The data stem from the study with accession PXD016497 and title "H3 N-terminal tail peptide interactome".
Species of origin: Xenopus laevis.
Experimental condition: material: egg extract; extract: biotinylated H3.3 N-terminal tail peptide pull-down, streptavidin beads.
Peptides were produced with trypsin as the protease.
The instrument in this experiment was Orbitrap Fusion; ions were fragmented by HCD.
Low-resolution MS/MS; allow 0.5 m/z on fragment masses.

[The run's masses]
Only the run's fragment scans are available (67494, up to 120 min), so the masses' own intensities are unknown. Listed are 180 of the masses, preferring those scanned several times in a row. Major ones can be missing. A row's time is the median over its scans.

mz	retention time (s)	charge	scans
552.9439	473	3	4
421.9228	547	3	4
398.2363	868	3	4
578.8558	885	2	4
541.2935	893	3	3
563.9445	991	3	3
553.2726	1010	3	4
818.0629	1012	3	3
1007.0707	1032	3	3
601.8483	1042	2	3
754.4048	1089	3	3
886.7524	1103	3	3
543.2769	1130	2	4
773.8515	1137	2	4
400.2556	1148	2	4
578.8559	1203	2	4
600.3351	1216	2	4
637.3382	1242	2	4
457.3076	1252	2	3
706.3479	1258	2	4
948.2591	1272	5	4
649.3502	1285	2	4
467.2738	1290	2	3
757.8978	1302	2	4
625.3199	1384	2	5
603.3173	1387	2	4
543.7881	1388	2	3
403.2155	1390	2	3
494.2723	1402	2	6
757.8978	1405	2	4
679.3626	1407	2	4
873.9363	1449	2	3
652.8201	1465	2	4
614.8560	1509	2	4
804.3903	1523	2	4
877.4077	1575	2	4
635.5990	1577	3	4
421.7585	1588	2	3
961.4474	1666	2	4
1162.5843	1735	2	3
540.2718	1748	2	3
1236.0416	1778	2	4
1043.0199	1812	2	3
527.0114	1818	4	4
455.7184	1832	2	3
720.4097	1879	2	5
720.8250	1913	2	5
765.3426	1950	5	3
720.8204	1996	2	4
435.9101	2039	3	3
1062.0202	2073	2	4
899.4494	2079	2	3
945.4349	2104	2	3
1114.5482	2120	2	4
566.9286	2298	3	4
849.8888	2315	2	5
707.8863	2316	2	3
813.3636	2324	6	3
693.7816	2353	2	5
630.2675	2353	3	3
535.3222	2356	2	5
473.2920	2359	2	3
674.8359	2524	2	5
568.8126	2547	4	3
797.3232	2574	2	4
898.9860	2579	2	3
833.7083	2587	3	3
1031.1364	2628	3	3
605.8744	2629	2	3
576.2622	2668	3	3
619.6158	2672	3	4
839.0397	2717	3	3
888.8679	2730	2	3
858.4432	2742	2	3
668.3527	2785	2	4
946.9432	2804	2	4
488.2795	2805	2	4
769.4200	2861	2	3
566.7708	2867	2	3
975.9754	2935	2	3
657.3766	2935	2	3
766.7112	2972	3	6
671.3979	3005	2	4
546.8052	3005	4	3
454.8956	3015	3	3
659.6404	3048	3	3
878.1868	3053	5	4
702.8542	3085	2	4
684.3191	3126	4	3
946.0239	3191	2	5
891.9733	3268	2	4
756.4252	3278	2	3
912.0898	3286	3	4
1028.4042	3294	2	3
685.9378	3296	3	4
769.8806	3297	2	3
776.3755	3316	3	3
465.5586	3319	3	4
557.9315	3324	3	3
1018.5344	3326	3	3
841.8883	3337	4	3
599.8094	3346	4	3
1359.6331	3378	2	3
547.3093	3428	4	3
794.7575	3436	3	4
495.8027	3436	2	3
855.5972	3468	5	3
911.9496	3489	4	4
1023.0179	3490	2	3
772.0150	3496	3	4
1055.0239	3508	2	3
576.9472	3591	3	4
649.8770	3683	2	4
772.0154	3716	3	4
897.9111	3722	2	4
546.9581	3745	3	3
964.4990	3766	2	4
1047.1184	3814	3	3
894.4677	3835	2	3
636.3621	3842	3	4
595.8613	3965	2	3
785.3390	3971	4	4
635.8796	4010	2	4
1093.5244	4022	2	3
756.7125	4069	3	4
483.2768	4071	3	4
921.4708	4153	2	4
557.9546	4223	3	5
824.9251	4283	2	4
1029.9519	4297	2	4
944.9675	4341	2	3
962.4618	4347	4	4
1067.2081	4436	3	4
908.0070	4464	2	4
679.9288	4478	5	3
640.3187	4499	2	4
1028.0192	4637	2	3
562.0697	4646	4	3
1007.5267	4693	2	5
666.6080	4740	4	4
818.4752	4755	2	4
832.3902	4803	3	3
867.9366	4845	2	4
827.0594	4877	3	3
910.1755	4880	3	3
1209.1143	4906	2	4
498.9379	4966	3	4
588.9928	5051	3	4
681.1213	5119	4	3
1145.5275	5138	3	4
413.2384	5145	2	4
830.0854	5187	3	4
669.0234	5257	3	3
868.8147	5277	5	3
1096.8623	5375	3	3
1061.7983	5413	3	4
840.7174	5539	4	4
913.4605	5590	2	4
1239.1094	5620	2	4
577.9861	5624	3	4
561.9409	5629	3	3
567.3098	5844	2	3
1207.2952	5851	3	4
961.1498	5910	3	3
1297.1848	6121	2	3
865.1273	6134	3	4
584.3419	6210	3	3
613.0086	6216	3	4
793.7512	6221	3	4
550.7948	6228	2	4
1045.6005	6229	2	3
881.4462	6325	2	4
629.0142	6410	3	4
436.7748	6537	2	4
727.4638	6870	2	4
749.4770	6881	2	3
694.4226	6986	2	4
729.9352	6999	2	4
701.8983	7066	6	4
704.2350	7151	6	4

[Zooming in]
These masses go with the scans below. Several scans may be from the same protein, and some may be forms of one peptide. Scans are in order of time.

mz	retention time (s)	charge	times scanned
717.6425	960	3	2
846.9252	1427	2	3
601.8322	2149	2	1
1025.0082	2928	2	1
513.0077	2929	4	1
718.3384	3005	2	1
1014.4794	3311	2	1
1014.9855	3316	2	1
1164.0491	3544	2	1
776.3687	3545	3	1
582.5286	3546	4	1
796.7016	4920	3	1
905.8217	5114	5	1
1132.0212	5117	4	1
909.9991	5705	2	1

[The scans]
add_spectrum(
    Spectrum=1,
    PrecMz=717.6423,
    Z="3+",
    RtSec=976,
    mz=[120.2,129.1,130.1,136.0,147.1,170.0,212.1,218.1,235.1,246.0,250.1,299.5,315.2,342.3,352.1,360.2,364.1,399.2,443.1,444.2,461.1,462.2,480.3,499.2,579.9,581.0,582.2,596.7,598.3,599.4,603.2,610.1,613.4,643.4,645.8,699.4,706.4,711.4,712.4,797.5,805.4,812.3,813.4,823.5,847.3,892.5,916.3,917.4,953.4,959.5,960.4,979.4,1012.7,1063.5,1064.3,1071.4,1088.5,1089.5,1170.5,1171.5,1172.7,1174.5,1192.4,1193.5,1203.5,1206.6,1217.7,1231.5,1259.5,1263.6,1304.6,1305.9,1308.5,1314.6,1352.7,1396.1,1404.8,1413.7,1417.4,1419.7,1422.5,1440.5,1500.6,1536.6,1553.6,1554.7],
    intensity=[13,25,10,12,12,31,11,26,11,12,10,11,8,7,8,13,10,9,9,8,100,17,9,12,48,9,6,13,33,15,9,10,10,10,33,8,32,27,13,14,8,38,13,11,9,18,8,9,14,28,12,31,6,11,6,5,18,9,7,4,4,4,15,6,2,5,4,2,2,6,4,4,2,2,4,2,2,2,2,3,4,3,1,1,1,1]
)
Peak annotations:
| m/z | ion |
|---|---|
| 147.1 | y1 +K |
| 250.1 | y2 +C |
| 364.1 | y3 +N |
| 461.1 | y4 +P |
| 598.3 | y5 +H |
| 299.5 | y5^2 |
| 711.4 | y6 +L |
| 812.3 | y7 +T |
| 959.5 | y8 +F |
| 480.3 | y8^2 |
| 1088.5 | y9 +E |
| 1217.7 | y10 +E |
| 1304.6 | y11 +S |
| 1419.7 | y12 +D |
| 953.4 | y16^2 |
| 246.0 | b2 +NM |
| 360.2 | b3 +N |
| 603.2 | b5 +KD |
| 847.3 | b7 +ED |
| 1063.5 | b9 +SE |
| 1192.4 | b10 +E |
| 1440.5 | b12 +FT |
| 1553.6 | b13 +L |
| 129.1 | y1-H2O |
| 1071.4 | y9-NH3 |
| 823.5 | y14-H2O^2 |
| 342.3 | b3-H2O |
| 916.3 | b8-H2O |
| 917.4 | b8-NH3 |
| 1174.5 | b10-H2O |
| 1422.5 | b12-H2O |
| 218.1 | a2 |
| 596.7 | b10^2 or b15^3 |
| 120.2 | imm F |
| 462.2 | y4 M+1 |
| 599.4 | y5 M+1 |
| 712.4 | y6 M+1 |
| 813.4 | y7 M+1 |
| 960.4 | y8 M+1 |
| 1064.3 | b9 M+1 |
| 1089.5 | y9 M+1 |
| 1193.5 | b10 M+1 |
| 1554.7 | b13 M+1 |
Likeliest peptide: NMNKDEDSEEFTLHPNCK
Reliability: 99%

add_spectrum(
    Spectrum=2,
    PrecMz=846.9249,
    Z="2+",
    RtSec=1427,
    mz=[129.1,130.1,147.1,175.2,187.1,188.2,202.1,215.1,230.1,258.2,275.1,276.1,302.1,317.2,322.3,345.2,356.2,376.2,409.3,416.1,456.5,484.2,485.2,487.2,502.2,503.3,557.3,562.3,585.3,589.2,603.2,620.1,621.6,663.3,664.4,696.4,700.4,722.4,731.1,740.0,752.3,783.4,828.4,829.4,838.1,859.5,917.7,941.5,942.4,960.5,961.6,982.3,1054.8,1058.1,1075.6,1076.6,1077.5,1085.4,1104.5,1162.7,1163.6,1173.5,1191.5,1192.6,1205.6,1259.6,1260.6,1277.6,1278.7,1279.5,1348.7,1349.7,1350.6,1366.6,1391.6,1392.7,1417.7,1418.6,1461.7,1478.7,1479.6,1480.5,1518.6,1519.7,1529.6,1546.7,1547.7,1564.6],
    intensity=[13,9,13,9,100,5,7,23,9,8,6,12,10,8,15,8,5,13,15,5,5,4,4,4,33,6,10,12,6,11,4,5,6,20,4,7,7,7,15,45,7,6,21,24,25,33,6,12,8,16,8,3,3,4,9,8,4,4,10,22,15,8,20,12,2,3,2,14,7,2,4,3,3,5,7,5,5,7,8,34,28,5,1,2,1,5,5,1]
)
Peak annotations:
| m/z | ion |
|---|---|
| 147.1 | y1 +K |
| 275.1 | y2 +K |
| 376.2 | y3 +T |
| 562.3 | y4 +W |
| 663.3 | y5 +T |
| 859.5 | y7 +PV |
| 960.5 | y8 +T |
| 1075.6 | y9 +D |
| 1162.7 | y10 +S |
| 1277.6 | y11 +D |
| 1391.6 | y12 +N |
| 696.4 | y12^2 |
| 1478.7 | y13 +S |
| 740.0 | y13^2 |
| 215.1 | b2 +TI |
| 302.1 | b3 +S |
| 416.1 | b4 +N |
| 1418.6 | b13 |
| 1546.7 | b14 +K |
| 129.1 | y1-H2O |
| 258.2 | y2-NH3 |
| 1259.6 | y11-H2O |
| 1461.7 | y13-NH3 |
| 731.1 | y13-H2O^2 |
| 1529.6 | b14-NH3 |
| 187.1 | a2 |
| 838.1 | prec-H2O^2 |
| 664.4 | y5 M+1 |
| 961.6 | y8 M+1 |
| 1076.6 | y9 M+1 |
| 1163.6 | y10 M+1 |
| 1278.7 | y11 M+1 |
| 1392.7 | y12 M+1 |
| 1479.6 | y13 M+1 |
| 1547.7 | b14 M+1 |
Likeliest peptide: TISNDSDTPVTWTKK
Reliability: 99%

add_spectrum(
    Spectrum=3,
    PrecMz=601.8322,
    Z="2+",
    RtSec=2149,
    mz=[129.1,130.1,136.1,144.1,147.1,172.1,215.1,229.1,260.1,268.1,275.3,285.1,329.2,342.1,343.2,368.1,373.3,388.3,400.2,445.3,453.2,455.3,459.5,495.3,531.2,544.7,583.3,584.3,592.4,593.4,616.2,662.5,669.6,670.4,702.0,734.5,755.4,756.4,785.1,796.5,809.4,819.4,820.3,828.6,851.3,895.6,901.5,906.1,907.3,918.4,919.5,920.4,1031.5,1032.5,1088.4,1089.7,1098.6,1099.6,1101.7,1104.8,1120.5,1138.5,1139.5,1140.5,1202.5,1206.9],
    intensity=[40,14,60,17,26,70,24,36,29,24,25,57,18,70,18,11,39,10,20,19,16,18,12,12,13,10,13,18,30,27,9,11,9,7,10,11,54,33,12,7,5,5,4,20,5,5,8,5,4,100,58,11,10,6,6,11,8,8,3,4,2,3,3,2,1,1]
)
Peak annotations:
| m/z | ion |
|---|---|
| 147.1 | y1 +K |
| 275.3 | y2 +K |
| 388.3 | y3 +I |
| 445.3 | y4 +G |
| 592.4 | y5 +F |
| 755.4 | y6 +Y |
| 918.4 | y7 +Y |
| 1031.5 | y8 +L |
| 172.1 | b2 +NG |
| 285.1 | b3 +L |
| 129.1 | y1-H2O |
| 901.5 | y7-NH3 |
| 268.1 | b3-NH3 |
| 144.1 | a2 |
| 136.1 | imm Y |
| 756.4 | y6 M+1 |
| 919.5 | y7 M+1 |
| 1032.5 | y8 M+1 |
Likeliest peptide: NGLYYFGIKK
Reliability: 99%

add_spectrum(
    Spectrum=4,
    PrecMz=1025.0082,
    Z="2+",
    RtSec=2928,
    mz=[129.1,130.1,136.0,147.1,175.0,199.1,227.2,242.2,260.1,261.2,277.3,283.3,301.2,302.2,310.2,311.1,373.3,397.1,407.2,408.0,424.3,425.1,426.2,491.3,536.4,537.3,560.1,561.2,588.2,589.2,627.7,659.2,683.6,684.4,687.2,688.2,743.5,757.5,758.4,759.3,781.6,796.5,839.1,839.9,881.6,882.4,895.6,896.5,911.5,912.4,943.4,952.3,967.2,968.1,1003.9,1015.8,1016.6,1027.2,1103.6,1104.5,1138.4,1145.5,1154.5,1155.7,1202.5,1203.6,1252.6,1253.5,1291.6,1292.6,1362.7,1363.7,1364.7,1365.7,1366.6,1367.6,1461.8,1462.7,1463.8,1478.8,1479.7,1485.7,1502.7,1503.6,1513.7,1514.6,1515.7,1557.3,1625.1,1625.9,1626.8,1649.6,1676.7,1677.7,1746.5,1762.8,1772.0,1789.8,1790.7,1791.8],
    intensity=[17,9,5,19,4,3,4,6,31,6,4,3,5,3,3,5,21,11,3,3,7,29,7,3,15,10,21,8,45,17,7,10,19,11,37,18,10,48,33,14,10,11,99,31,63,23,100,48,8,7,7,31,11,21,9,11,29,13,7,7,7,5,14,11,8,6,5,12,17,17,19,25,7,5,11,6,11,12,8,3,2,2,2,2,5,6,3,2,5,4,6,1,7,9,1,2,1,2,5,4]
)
Peak annotations:
| m/z | ion |
|---|---|
| 147.1 | y1 +K |
| 260.1 | y2 +I |
| 373.3 | y3 +I |
| 536.4 | y4 +Y |
| 796.5 | y6 +LF |
| 911.5 | y7 +D |
| 1154.5 | y9 +KD |
| 1291.6 | y10 +H |
| 1362.7 | y11 +A |
| 1461.8 | y12 +V |
| 881.6 | y14^2 +HY |
| 425.1 | b4 |
| 588.2 | b5 +Y |
| 687.2 | b6 +V |
| 1138.4 | b10 |
| 1253.5 | b11 +D |
| 1366.6 | b12 +L |
| 1513.7 | b13 +F |
| 757.5 | b13^2 |
| 1676.7 | b14 +Y |
| 839.1 | b14^2 |
| 1789.8 | b15 +I |
| 895.6 | b15^2 |
| 952.3 | b16^2 +I |
| 129.1 | y1-H2O |
| 242.2 | y2-H2O |
| 407.2 | b4-H2O |
| 397.1 | a4 |
| 560.1 | a5 |
| 659.2 | a6 |
| 1015.8 | prec-H2O^2 |
| 136.0 | imm Y |
| 426.2 | b4 M+1 |
| 589.2 | b5 M+1 |
| 688.2 | b6 M+1 |
| 1155.7 | y9 M+1 |
| 1292.6 | y10 M+1 |
| 1367.6 | b12 M+1 |
| 1462.7 | y12 M+1 |
| 1514.6 | b13 M+1 |
| 1677.7 | b14 M+1 |
Likeliest peptide: DGDHYVAHKDDLFYIIK
Reliability: 99%

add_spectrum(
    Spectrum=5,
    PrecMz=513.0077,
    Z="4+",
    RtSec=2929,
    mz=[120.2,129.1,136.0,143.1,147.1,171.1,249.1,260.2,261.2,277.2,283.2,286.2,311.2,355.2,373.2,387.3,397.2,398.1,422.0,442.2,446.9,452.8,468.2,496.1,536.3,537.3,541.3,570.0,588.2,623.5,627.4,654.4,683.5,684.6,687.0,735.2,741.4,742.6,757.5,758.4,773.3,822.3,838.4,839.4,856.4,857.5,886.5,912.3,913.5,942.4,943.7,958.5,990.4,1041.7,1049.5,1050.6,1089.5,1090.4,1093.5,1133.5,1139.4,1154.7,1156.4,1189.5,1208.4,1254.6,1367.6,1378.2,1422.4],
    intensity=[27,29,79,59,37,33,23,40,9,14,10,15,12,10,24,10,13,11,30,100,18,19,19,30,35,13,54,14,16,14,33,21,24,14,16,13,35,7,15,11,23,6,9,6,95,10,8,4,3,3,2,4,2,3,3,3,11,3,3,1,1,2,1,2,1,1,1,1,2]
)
Same neutral mass as scan 4, in a different charge state and at about the same time. The peaks in common include that scan's b5, b13^2, y1, y2, y3, y4 and y9.
Peak annotations:
| m/z | ion |
|---|---|
| 147.1 | y1 +K |
| 260.2 | y2 +I |
| 373.2 | y3 +I |
| 536.3 | y4 +Y |
| 683.5 | y5 +F |
| 1154.7 | y9 |
| 588.2 | b5 |
| 570.0 | b10^2 |
| 627.4 | b11^2 +D |
| 757.5 | b13^2 +LF |
| 129.1 | y1-H2O |
| 355.2 | y3-H2O |
| 958.5 | y16-H2O^2 |
| 886.5 | b15-H2O^2 |
| 120.2 | imm F |
| 136.0 | imm Y |
| 537.3 | y4 M+1 |
| 684.6 | y5 M+1 |
Likeliest peptide: DGDHYVAHKDDLFYIIK
Reliability: 99%

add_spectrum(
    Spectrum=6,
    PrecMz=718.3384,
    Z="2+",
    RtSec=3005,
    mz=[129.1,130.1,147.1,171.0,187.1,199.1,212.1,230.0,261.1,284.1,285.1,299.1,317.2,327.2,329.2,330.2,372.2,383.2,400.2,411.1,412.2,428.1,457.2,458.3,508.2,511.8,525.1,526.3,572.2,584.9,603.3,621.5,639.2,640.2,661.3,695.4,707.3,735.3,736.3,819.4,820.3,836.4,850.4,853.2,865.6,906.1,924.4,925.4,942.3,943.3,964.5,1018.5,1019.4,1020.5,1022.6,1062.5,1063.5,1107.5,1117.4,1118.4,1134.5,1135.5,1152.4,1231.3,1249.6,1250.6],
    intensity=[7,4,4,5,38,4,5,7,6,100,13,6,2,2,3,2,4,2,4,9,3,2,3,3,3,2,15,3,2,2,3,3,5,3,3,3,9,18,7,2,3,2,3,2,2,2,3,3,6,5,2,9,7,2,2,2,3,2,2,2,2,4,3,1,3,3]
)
Peak annotations:
| m/z | ion |
|---|---|
| 187.1 | y2 +PA |
| 284.1 | y3 +P |
| 1018.5 | y10 |
| 230.0 | b2 +ND |
| 317.2 | b3 +S |
| 942.3 | b9 |
| 1152.4 | b11 +PL |
| 1249.6 | b12 +P |
| 212.1 | b2-H2O |
| 299.1 | b3-H2O |
| 400.2 | b4-H2O |
| 695.4 | b7-H2O |
| 924.4 | b9-H2O |
| 925.4 | b9-NH3 |
| 1134.5 | b11-H2O |
| 1135.5 | b11-NH3 |
| 943.3 | b9 M+1 |
| 1019.4 | y10 M+1 |
Likeliest peptide: NDSTPPTDNPLPPA
Reliability: 90%

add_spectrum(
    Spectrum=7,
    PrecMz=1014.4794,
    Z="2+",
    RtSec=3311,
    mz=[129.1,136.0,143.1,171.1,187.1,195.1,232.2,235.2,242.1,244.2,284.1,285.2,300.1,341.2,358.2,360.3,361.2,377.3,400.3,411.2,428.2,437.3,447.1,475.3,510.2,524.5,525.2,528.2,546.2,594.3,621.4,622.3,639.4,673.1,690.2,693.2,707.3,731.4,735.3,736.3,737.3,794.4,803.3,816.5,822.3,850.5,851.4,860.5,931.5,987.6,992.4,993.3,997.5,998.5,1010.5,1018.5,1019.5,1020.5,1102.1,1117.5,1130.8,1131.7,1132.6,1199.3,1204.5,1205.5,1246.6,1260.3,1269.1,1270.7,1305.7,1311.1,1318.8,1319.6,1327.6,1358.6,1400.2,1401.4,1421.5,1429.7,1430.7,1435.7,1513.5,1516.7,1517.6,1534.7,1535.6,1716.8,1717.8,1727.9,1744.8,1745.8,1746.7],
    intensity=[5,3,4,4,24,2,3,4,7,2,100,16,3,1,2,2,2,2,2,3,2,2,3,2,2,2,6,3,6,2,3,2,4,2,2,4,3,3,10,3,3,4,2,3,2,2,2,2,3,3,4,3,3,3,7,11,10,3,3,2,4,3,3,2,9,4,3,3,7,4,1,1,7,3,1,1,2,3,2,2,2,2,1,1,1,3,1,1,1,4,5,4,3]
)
Relative to scan 6, this peptide measures about 592.28 Da heavier. The peaks in common include that scan's y2, y3 and y10. Shifted by that mass: that scan's b2 to 822.3 (b7 here), b9 to 1534.7 (b14 here), b11 to 1744.8 (b16 here).
Peak annotations:
| m/z | ion |
|---|---|
| 187.1 | y2 +PA |
| 284.1 | y3 +P |
| 1018.5 | y10 |
| 707.3 | b6 |
| 822.3 | b7 +D |
| 1010.5 | b9 +ST |
| 1204.5 | b11 +PP |
| 1305.7 | b12 +T |
| 1534.7 | b14 +DN |
| 1744.8 | b16 +PL |
| 300.1 | b3-H2O |
| 447.1 | b4-H2O |
| 690.2 | b6-NH3 |
| 992.4 | b9-H2O |
| 1516.7 | b14-H2O |
| 1727.9 | b16-NH3 |
| 437.3 | a4 |
| 794.4 | a7 |
| 1205.5 | b11 M+1 |
| 1535.6 | b14 M+1 |
| 1745.8 | b16 M+1 |
Likeliest peptide: DTTFKNDSTPPTDNPLPPA
Reliability: 99%

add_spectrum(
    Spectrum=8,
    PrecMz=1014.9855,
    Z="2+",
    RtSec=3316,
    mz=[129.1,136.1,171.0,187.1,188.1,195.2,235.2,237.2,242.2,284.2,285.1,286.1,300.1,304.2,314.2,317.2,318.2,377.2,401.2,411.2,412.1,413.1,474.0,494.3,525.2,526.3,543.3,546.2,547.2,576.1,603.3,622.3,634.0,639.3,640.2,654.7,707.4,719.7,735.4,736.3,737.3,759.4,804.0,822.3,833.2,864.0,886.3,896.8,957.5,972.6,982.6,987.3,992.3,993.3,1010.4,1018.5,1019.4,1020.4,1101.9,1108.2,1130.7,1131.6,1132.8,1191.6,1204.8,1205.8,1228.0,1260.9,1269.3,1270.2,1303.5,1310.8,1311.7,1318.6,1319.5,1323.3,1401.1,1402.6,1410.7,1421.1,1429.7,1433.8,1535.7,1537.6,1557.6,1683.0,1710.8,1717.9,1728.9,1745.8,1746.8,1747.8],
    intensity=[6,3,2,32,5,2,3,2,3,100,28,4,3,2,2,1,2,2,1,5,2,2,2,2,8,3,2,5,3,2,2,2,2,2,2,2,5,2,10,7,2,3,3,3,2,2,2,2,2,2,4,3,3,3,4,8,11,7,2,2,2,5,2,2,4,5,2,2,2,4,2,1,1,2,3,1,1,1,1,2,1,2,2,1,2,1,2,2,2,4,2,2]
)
Peak annotations:
| m/z | ion |
|---|---|
| 187.1 | y2 +PA |
| 284.2 | y3 +P |
| 494.3 | y5 +PL |
| 1018.5 | y10 |
| 1710.8 | y16 |
| 707.4 | b6 |
| 822.3 | b7 +D |
| 1010.4 | b9 +ST |
| 300.1 | b3-H2O |
| 993.3 | b9-NH3 |
| 1402.6 | b13-H2O |
Likeliest peptide: DTTFKNDSTPPTDNPLPPA selected as M+1
Reliability: 95%

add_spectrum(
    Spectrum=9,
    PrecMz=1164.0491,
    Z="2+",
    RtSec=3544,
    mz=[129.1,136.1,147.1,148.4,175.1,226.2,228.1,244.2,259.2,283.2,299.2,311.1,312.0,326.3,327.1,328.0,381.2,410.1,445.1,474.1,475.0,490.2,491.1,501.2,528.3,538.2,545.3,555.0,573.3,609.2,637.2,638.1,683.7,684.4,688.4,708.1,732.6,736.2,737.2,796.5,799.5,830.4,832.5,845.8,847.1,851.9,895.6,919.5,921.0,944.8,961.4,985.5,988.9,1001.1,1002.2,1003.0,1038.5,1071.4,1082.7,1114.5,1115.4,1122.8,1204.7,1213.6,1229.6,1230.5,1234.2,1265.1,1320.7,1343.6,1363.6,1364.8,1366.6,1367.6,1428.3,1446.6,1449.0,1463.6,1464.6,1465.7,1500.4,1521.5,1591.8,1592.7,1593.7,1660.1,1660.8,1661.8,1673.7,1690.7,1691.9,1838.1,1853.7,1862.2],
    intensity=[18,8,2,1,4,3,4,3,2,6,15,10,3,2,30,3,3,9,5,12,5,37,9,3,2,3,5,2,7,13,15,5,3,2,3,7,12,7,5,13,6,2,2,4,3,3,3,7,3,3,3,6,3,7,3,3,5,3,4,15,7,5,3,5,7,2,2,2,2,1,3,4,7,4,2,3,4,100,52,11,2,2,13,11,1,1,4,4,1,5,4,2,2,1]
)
Peak annotations:
| m/z | ion |
|---|---|
| 175.1 | y1 +R |
| 501.2 | y3 +YY |
| 799.5 | y6 +GLQ |
| 985.5 | y7 +W |
| 1114.5 | y8 +E |
| 1229.6 | y9 +D |
| 1366.6 | y10 +H |
| 1463.6 | y11 +P |
| 732.6 | y11^2 |
| 1591.8 | y12 +K |
| 796.5 | y12^2 |
| 1690.7 | y13 +V |
| 919.5 | y14^2 +F |
| 1001.1 | y15^2 +Y |
| 327.1 | b2 +YY |
| 490.2 | b3 +Y |
| 637.2 | b4 +F |
| 736.2 | b5 +V |
| 961.4 | b7 +KP |
| 1213.6 | b9 +HD |
| 1446.6 | y11-NH3 |
| 299.2 | a2 |
| 609.2 | a4 |
| 491.1 | b3 M+1 |
| 638.1 | b4 M+1 |
| 1115.4 | y8 M+1 |
| 1230.5 | y9 M+1 |
| 1367.6 | y10 M+1 |
| 1464.6 | y11 M+1 |
| 1592.7 | y12 M+1 |
Likeliest peptide: YYYFVKPHDEWGLQYYR
Reliability: 99%

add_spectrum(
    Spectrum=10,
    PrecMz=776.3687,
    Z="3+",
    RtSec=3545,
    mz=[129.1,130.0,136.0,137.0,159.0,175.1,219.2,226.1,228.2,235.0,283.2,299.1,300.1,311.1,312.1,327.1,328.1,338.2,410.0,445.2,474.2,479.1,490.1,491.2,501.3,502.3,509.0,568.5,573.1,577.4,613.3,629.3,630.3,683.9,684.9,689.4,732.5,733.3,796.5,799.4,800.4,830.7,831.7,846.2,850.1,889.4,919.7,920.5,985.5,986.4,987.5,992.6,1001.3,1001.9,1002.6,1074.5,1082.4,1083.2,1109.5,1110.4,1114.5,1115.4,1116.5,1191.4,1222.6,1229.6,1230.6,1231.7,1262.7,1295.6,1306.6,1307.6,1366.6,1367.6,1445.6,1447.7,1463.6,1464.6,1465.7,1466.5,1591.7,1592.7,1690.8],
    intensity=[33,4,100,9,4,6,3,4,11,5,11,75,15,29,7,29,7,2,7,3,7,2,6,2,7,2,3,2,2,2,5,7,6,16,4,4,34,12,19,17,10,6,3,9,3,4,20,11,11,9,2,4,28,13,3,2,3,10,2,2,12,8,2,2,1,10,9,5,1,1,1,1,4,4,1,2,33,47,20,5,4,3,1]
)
Same neutral mass as scan 9, in a different charge state and at about the same time. The peaks in common include that scan's y10, y11, y11^2, y12, y12^2, y13, y14^2 and y15^2.
Peak annotations:
| m/z | ion |
|---|---|
| 175.1 | y1 +R |
| 338.2 | y2 +Y |
| 501.3 | y3 +Y |
| 629.3 | y4 +Q |
| 799.4 | y6 +GL |
| 985.5 | y7 +W |
| 1114.5 | y8 +E |
| 1229.6 | y9 +D |
| 1366.6 | y10 +H |
| 683.9 | y10^2 |
| 1463.6 | y11 +P |
| 732.5 | y11^2 |
| 1591.7 | y12 +K |
| 796.5 | y12^2 |
| 1690.8 | y13 +V |
| 846.2 | y13^2 |
| 919.7 | y14^2 +F |
| 613.3 | y14^3 |
| 1001.3 | y15^2 +Y |
| 1082.4 | y16^2 +Y |
| 327.1 | b2 +YY |
| 490.1 | b3 +Y |
| 850.1 | b13^2 |
| 299.1 | a2 |
| 136.0 | imm Y |
| 159.0 | imm W |
| 491.2 | b3 M+1 |
| 502.3 | y3 M+1 |
| 800.4 | y6 M+1 |
| 1115.4 | y8 M+1 |
| 1230.6 | y9 M+1 |
| 1367.6 | y10 M+1 |
| 1592.7 | y12 M+1 |
Likeliest peptide: YYYFVKPHDEWGLQYYR
Reliability: 99%

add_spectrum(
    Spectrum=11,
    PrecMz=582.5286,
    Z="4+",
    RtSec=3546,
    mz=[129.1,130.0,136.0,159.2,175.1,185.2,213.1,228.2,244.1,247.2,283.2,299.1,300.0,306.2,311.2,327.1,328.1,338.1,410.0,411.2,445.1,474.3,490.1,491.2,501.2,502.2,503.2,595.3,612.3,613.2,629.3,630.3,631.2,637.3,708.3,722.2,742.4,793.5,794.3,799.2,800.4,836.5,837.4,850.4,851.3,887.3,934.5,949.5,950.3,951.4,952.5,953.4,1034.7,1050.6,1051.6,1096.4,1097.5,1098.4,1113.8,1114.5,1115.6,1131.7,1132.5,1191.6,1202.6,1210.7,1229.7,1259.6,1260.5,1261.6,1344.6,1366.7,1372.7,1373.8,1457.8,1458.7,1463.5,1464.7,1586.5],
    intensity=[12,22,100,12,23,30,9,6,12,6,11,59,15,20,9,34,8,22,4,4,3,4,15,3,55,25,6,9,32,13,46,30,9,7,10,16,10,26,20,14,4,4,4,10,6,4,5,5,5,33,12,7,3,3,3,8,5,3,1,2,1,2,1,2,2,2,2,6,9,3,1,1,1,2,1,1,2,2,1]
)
Same neutral mass as scan 10, at another charge and at about the same time. The peaks in common include that scan's y1, y2, y3, y4, y6, y8, y9 and y10.
Peak annotations:
| m/z | ion |
|---|---|
| 175.1 | y1 +R |
| 338.1 | y2 +Y |
| 501.2 | y3 +Y |
| 629.3 | y4 +Q |
| 742.4 | y5 +L |
| 799.2 | y6 +G |
| 1114.5 | y8 +EW |
| 1229.7 | y9 +D |
| 1366.7 | y10 +H |
| 722.2 | y16^3 |
| 327.1 | b2 +YY |
| 490.1 | b3 +Y |
| 637.3 | b4 +F |
| 793.5 | b12^2 |
| 850.4 | b13^2 +L |
| 612.3 | y4-NH3 |
| 1096.4 | y8-H2O |
| 299.1 | a2 |
| 708.3 | a5 |
| 136.0 | imm Y |
| 159.2 | imm W |
| 491.2 | b3 M+1 |
| 613.2 | y4-NH3 M+1 |
| 800.4 | y6 M+1 |
| 1097.5 | y8-H2O M+1 |
| 1115.6 | y8 M+1 |
Likeliest peptide: YYYFVKPHDEWGLQYYR
Reliability: 99%

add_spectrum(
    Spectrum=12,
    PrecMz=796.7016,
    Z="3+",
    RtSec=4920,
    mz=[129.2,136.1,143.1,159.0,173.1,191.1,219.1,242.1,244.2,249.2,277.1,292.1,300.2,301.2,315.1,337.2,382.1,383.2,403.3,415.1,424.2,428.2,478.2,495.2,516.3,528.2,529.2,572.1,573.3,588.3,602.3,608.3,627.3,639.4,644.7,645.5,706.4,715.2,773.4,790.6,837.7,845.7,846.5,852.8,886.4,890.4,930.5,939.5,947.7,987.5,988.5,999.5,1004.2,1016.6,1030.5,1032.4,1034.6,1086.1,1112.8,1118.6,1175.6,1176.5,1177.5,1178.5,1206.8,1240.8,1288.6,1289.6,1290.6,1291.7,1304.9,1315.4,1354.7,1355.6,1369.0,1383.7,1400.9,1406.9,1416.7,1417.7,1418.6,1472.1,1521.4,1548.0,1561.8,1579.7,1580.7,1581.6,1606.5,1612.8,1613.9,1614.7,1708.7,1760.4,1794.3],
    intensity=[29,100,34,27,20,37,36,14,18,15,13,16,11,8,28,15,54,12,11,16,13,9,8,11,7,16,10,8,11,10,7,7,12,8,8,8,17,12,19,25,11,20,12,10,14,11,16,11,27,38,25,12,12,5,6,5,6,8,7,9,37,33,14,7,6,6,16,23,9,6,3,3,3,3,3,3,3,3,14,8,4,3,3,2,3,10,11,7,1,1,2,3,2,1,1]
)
Peak annotations:
| m/z | ion |
|---|---|
| 415.1 | y3 +HCR |
| 528.2 | y4 +L |
| 627.3 | y5 +V |
| 930.5 | y8 +SES |
| 987.5 | y9 +G |
| 1118.6 | y10 +M |
| 1175.6 | y11 +G |
| 588.3 | y11^2 |
| 1288.6 | y12 +L |
| 644.7 | y12^2 |
| 1416.7 | y13 +Q |
| 1579.7 | y14 +Y |
| 790.6 | y14^2 |
| 947.7 | y16^2 +WQ |
| 1004.2 | y17^2 +I |
| 219.1 | b2 +SM |
| 382.1 | b3 +Y |
| 495.2 | b4 +I |
| 773.4 | b13^2 |
| 837.7 | b14^2 +E |
| 1561.8 | y14-H2O |
| 1383.7 | b11-H2O |
| 191.1 | a2 |
| 136.1 | imm Y |
| 159.0 | imm W |
| 383.2 | b3 M+1 |
| 988.5 | y9 M+1 |
| 1176.5 | y11 M+1 |
| 1417.7 | y13 M+1 |
| 1580.7 | y14 M+1 |
Likeliest peptide: SMYIWQYQLGMGSESVLHCR
Reliability: 99%

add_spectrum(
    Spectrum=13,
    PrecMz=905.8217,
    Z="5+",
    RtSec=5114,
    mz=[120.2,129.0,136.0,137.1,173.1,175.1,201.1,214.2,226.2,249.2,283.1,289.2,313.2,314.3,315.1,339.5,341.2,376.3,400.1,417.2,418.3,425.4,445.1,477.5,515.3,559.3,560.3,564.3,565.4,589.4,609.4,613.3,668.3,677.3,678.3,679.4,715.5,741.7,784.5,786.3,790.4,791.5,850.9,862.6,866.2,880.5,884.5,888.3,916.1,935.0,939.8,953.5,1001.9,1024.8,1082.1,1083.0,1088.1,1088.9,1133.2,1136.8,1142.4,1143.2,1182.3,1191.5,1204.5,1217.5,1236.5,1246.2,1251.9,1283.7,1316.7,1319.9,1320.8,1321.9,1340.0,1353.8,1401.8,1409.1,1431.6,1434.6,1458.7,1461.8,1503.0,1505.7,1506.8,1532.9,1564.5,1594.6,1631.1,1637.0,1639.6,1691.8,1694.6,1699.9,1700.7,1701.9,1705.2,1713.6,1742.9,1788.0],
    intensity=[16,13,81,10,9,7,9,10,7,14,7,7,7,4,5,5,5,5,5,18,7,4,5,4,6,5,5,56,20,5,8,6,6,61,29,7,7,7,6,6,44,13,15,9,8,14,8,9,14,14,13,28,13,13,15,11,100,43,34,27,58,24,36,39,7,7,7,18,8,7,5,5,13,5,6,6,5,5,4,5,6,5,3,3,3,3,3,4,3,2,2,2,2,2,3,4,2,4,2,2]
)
Peak annotations:
| m/z | ion |
|---|---|
| 175.1 | y1 +R |
| 289.2 | y2 +N |
| 417.2 | y3 +Q |
| 564.3 | y4 +F |
| 677.3 | y5 +I |
| 790.4 | y6 +I |
| 953.5 | y7 +Y |
| 201.1 | b2 +VT |
| 315.1 | b3 +N |
| 1217.5 | b11 |
| 609.4 | b11^2 |
| 1316.7 | b12 +V |
| 916.1 | b16^2 |
| 1251.9 | b23^2 |
| 880.5 | b24^3 +H |
| 1401.8 | b25^2 +Y |
| 935.0 | b25^3 |
| 1631.1 | b30^2 |
| 1088.1 | b30^3 |
| 1142.4 | b31^3 +Y |
| 1191.5 | b32^3 +F |
| 1505.7 | y12-NH3 |
| 786.3 | b7-NH3 |
| 173.1 | a2 |
| 120.2 | imm F |
| 136.0 | imm Y |
| 565.4 | y4 M+1 |
| 678.3 | y5 M+1 |
| 791.5 | y6 M+1 |
| 1506.8 | y12-NH3 M+1 |
Likeliest peptide: VTNMNKDEDAVVYTLHPNCQGGDHYLSSGDYFYIIFQNR selected as M+1
Reliability: 95%

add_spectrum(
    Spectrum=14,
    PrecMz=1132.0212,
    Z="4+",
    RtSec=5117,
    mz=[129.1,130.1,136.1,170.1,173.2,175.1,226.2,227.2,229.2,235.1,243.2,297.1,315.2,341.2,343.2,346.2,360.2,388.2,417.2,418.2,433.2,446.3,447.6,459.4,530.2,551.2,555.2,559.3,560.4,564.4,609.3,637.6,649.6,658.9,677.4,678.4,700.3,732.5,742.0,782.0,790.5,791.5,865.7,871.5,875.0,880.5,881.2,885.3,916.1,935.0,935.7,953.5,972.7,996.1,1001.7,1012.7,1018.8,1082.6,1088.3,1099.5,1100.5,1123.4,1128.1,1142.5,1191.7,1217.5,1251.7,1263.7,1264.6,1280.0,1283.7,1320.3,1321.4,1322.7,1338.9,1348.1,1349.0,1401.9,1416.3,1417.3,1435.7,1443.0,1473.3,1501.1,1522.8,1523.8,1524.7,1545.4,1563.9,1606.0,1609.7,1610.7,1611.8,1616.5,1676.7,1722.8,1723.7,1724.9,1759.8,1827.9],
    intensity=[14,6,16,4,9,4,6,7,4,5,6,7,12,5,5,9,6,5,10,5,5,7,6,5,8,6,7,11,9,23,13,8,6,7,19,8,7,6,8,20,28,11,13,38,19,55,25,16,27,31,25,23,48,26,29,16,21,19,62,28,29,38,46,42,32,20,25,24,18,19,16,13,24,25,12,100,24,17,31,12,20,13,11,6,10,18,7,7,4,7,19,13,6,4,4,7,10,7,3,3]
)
Peak annotations:
| m/z | ion |
|---|---|
| 175.1 | y1 +R |
| 417.2 | y3 +QN |
| 564.4 | y4 +F |
| 677.4 | y5 +I |
| 790.5 | y6 +I |
| 953.5 | y7 +Y |
| 1263.7 | y9 +YF |
| 1435.7 | y11 +GD |
| 1522.8 | y12 +S |
| 1609.7 | y13 +S |
| 1722.8 | y14 +L |
| 1348.1 | y23^2 |
| 1416.3 | y24^2 +H |
| 1473.3 | y25^2 +L |
| 1523.8 | y26^2 +T |
| 1280.0 | y33^3 |
| 1322.7 | y34^3 +K |
| 315.2 | b3 +VTN |
| 446.3 | b4 +M |
| 1217.5 | b11 |
| 609.3 | b11^2 |
| 658.9 | b12^2 +V |
| 916.1 | b16^2 |
| 1088.3 | b30^3 |
| 1142.5 | b31^3 +Y |
| 1191.7 | b32^3 +F |
| 1283.7 | b34^3 +YI |
| 297.1 | b3-H2O |
| 1676.7 | b15-NH3 |
| 173.2 | a2 |
| 1100.5 | y8 or b10-H2O |
| 136.1 | imm Y |
| 678.4 | y5 M+1 |
| 791.5 | y6 M+1 |
| 1264.6 | y9 M+1 |
| 1610.7 | y13 M+1 |
Likeliest peptide: VTNMNKDEDAVVYTLHPN[Deamidated]CQGGDHYLSSGDYFYIIFQNR
Reliability: 40%
Competing matches: VTNMNKDEDAVVYTLHPNCQ[Deamidated]GGDHYLSSGDYFYIIFQNR, 25%; VTNMNKDEDAVVYTLHPNCQGGDHYLSSGDYFYIIFQNR selected as M+1, 20%

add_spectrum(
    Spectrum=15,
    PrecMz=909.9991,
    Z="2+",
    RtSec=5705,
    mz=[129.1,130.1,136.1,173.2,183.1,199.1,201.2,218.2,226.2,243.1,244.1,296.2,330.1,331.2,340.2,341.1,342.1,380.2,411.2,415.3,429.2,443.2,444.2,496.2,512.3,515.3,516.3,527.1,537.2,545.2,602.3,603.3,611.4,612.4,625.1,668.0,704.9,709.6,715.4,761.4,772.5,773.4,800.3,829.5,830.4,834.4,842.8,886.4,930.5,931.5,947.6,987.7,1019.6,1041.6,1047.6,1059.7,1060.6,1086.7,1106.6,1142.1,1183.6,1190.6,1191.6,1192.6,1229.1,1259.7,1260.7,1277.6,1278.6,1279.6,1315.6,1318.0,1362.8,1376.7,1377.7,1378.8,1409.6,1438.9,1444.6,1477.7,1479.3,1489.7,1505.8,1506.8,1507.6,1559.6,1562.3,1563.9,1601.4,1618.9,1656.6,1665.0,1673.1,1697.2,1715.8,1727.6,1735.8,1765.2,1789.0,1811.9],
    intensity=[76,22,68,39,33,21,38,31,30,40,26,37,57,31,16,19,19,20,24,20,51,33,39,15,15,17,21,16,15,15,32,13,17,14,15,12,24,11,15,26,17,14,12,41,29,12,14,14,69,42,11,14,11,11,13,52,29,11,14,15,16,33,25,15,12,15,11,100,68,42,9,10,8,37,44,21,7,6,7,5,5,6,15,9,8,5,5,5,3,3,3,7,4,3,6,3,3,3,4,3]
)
Peak annotations:
| m/z | ion |
|---|---|
| 218.2 | y2 +AK |
| 331.2 | y3 +I |
| 444.2 | y4 +L |
| 515.3 | y5 +A |
| 602.3 | y6 +S |
| 715.4 | y7 +L |
| 772.5 | y8 +G |
| 829.5 | y9 +G |
| 930.5 | y10 +T |
| 1059.7 | y11 +E |
| 1190.6 | y12 +M |
| 1277.6 | y13 +S |
| 1376.7 | y14 +V |
| 1505.8 | y15 +E |
| 1618.9 | y16 +L |
| 201.2 | b2 +IS |
| 443.2 | b4 +LE |
| 1047.6 | b10 |
| 129.1 | y1-H2O |
| 1041.6 | y11-H2O |
| 1259.7 | y13-H2O |
| 183.1 | b2-H2O |
| 296.2 | b3-H2O |
| 611.4 | b6-H2O |
| 173.2 | a2 |
| 415.3 | a4 or y9^2 |
| 603.3 | y6 M+1 |
| 830.4 | y9 M+1 |
| 931.5 | y10 M+1 |
| 1060.6 | y11 M+1 |
| 1191.6 | y12 M+1 |
| 1260.7 | y13-H2O M+1 |
| 1278.6 | y13 M+1 |
| 1506.8 | y15 M+1 |
Likeliest peptide: ISLEVSMETGGLSALIAK
Reliability: 99%

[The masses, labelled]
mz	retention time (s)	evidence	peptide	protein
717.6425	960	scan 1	NMNKDEDSEEFTLHPNCK	Uncharacterized protein (A0A974H3D2)
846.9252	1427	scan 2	TISNDSDTPVTWTKK	Uncharacterized protein (A0A974H3D2)
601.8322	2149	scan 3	NGLYYFGIKK	Uncharacterized protein (A0A974H3D2)
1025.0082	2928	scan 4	DGDHYVAHKDDLFYIIK	Uncharacterized protein (A0A974H3D2)
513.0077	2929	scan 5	DGDHYVAHKDDLFYIIK	Uncharacterized protein (A0A974H3D2)
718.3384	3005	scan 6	NDSTPPTDNPLPPA	Uncharacterized protein (A0A974H3D2)
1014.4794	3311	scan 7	DTTFKNDSTPPTDNPLPPA	Uncharacterized protein (A0A974H3D2)
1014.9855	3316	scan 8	DTTFKNDSTPPTDNPLPPA selected as M+1	Uncharacterized protein (A0A974H3D2)
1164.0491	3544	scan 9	YYYFVKPHDEWGLQYYR	Uncharacterized protein (A0A974H3D2)
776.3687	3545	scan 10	YYYFVKPHDEWGLQYYR	Uncharacterized protein (A0A974H3D2)
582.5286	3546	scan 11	YYYFVKPHDEWGLQYYR	Uncharacterized protein (A0A974H3D2)
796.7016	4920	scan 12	SMYIWQYQLGMGSESVLHCR	Uncharacterized protein (A0A974H3D2)
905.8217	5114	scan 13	VTNMNKDEDAVVYTLHPNCQGGDHYLSSGDYFYIIFQNR selected as M+1	Uncharacterized protein (A0A974H3D2)
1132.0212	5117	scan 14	VTNMNKDEDAVVYTLHPN[Deamidated]CQGGDHYLSSGDYFYIIFQNR (modification uncertain)	Uncharacterized protein (A0A974H3D2)
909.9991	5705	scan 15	ISLEVSMETGGLSALIAK	Uncharacterized protein (A0A974H3D2)

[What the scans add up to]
- Scans 1, 2, 3, 4, 5, 6, 7, 8, 9, 10, 11, 12, 13, 14 and 15: 10 peptides of Uncharacterized protein (XELAEV_18044446mg, A0A974H3D2). These scans cover residues 55-71, 78-116, 124-168, 211-225, 246-263 and 303-341 of its 341 residues.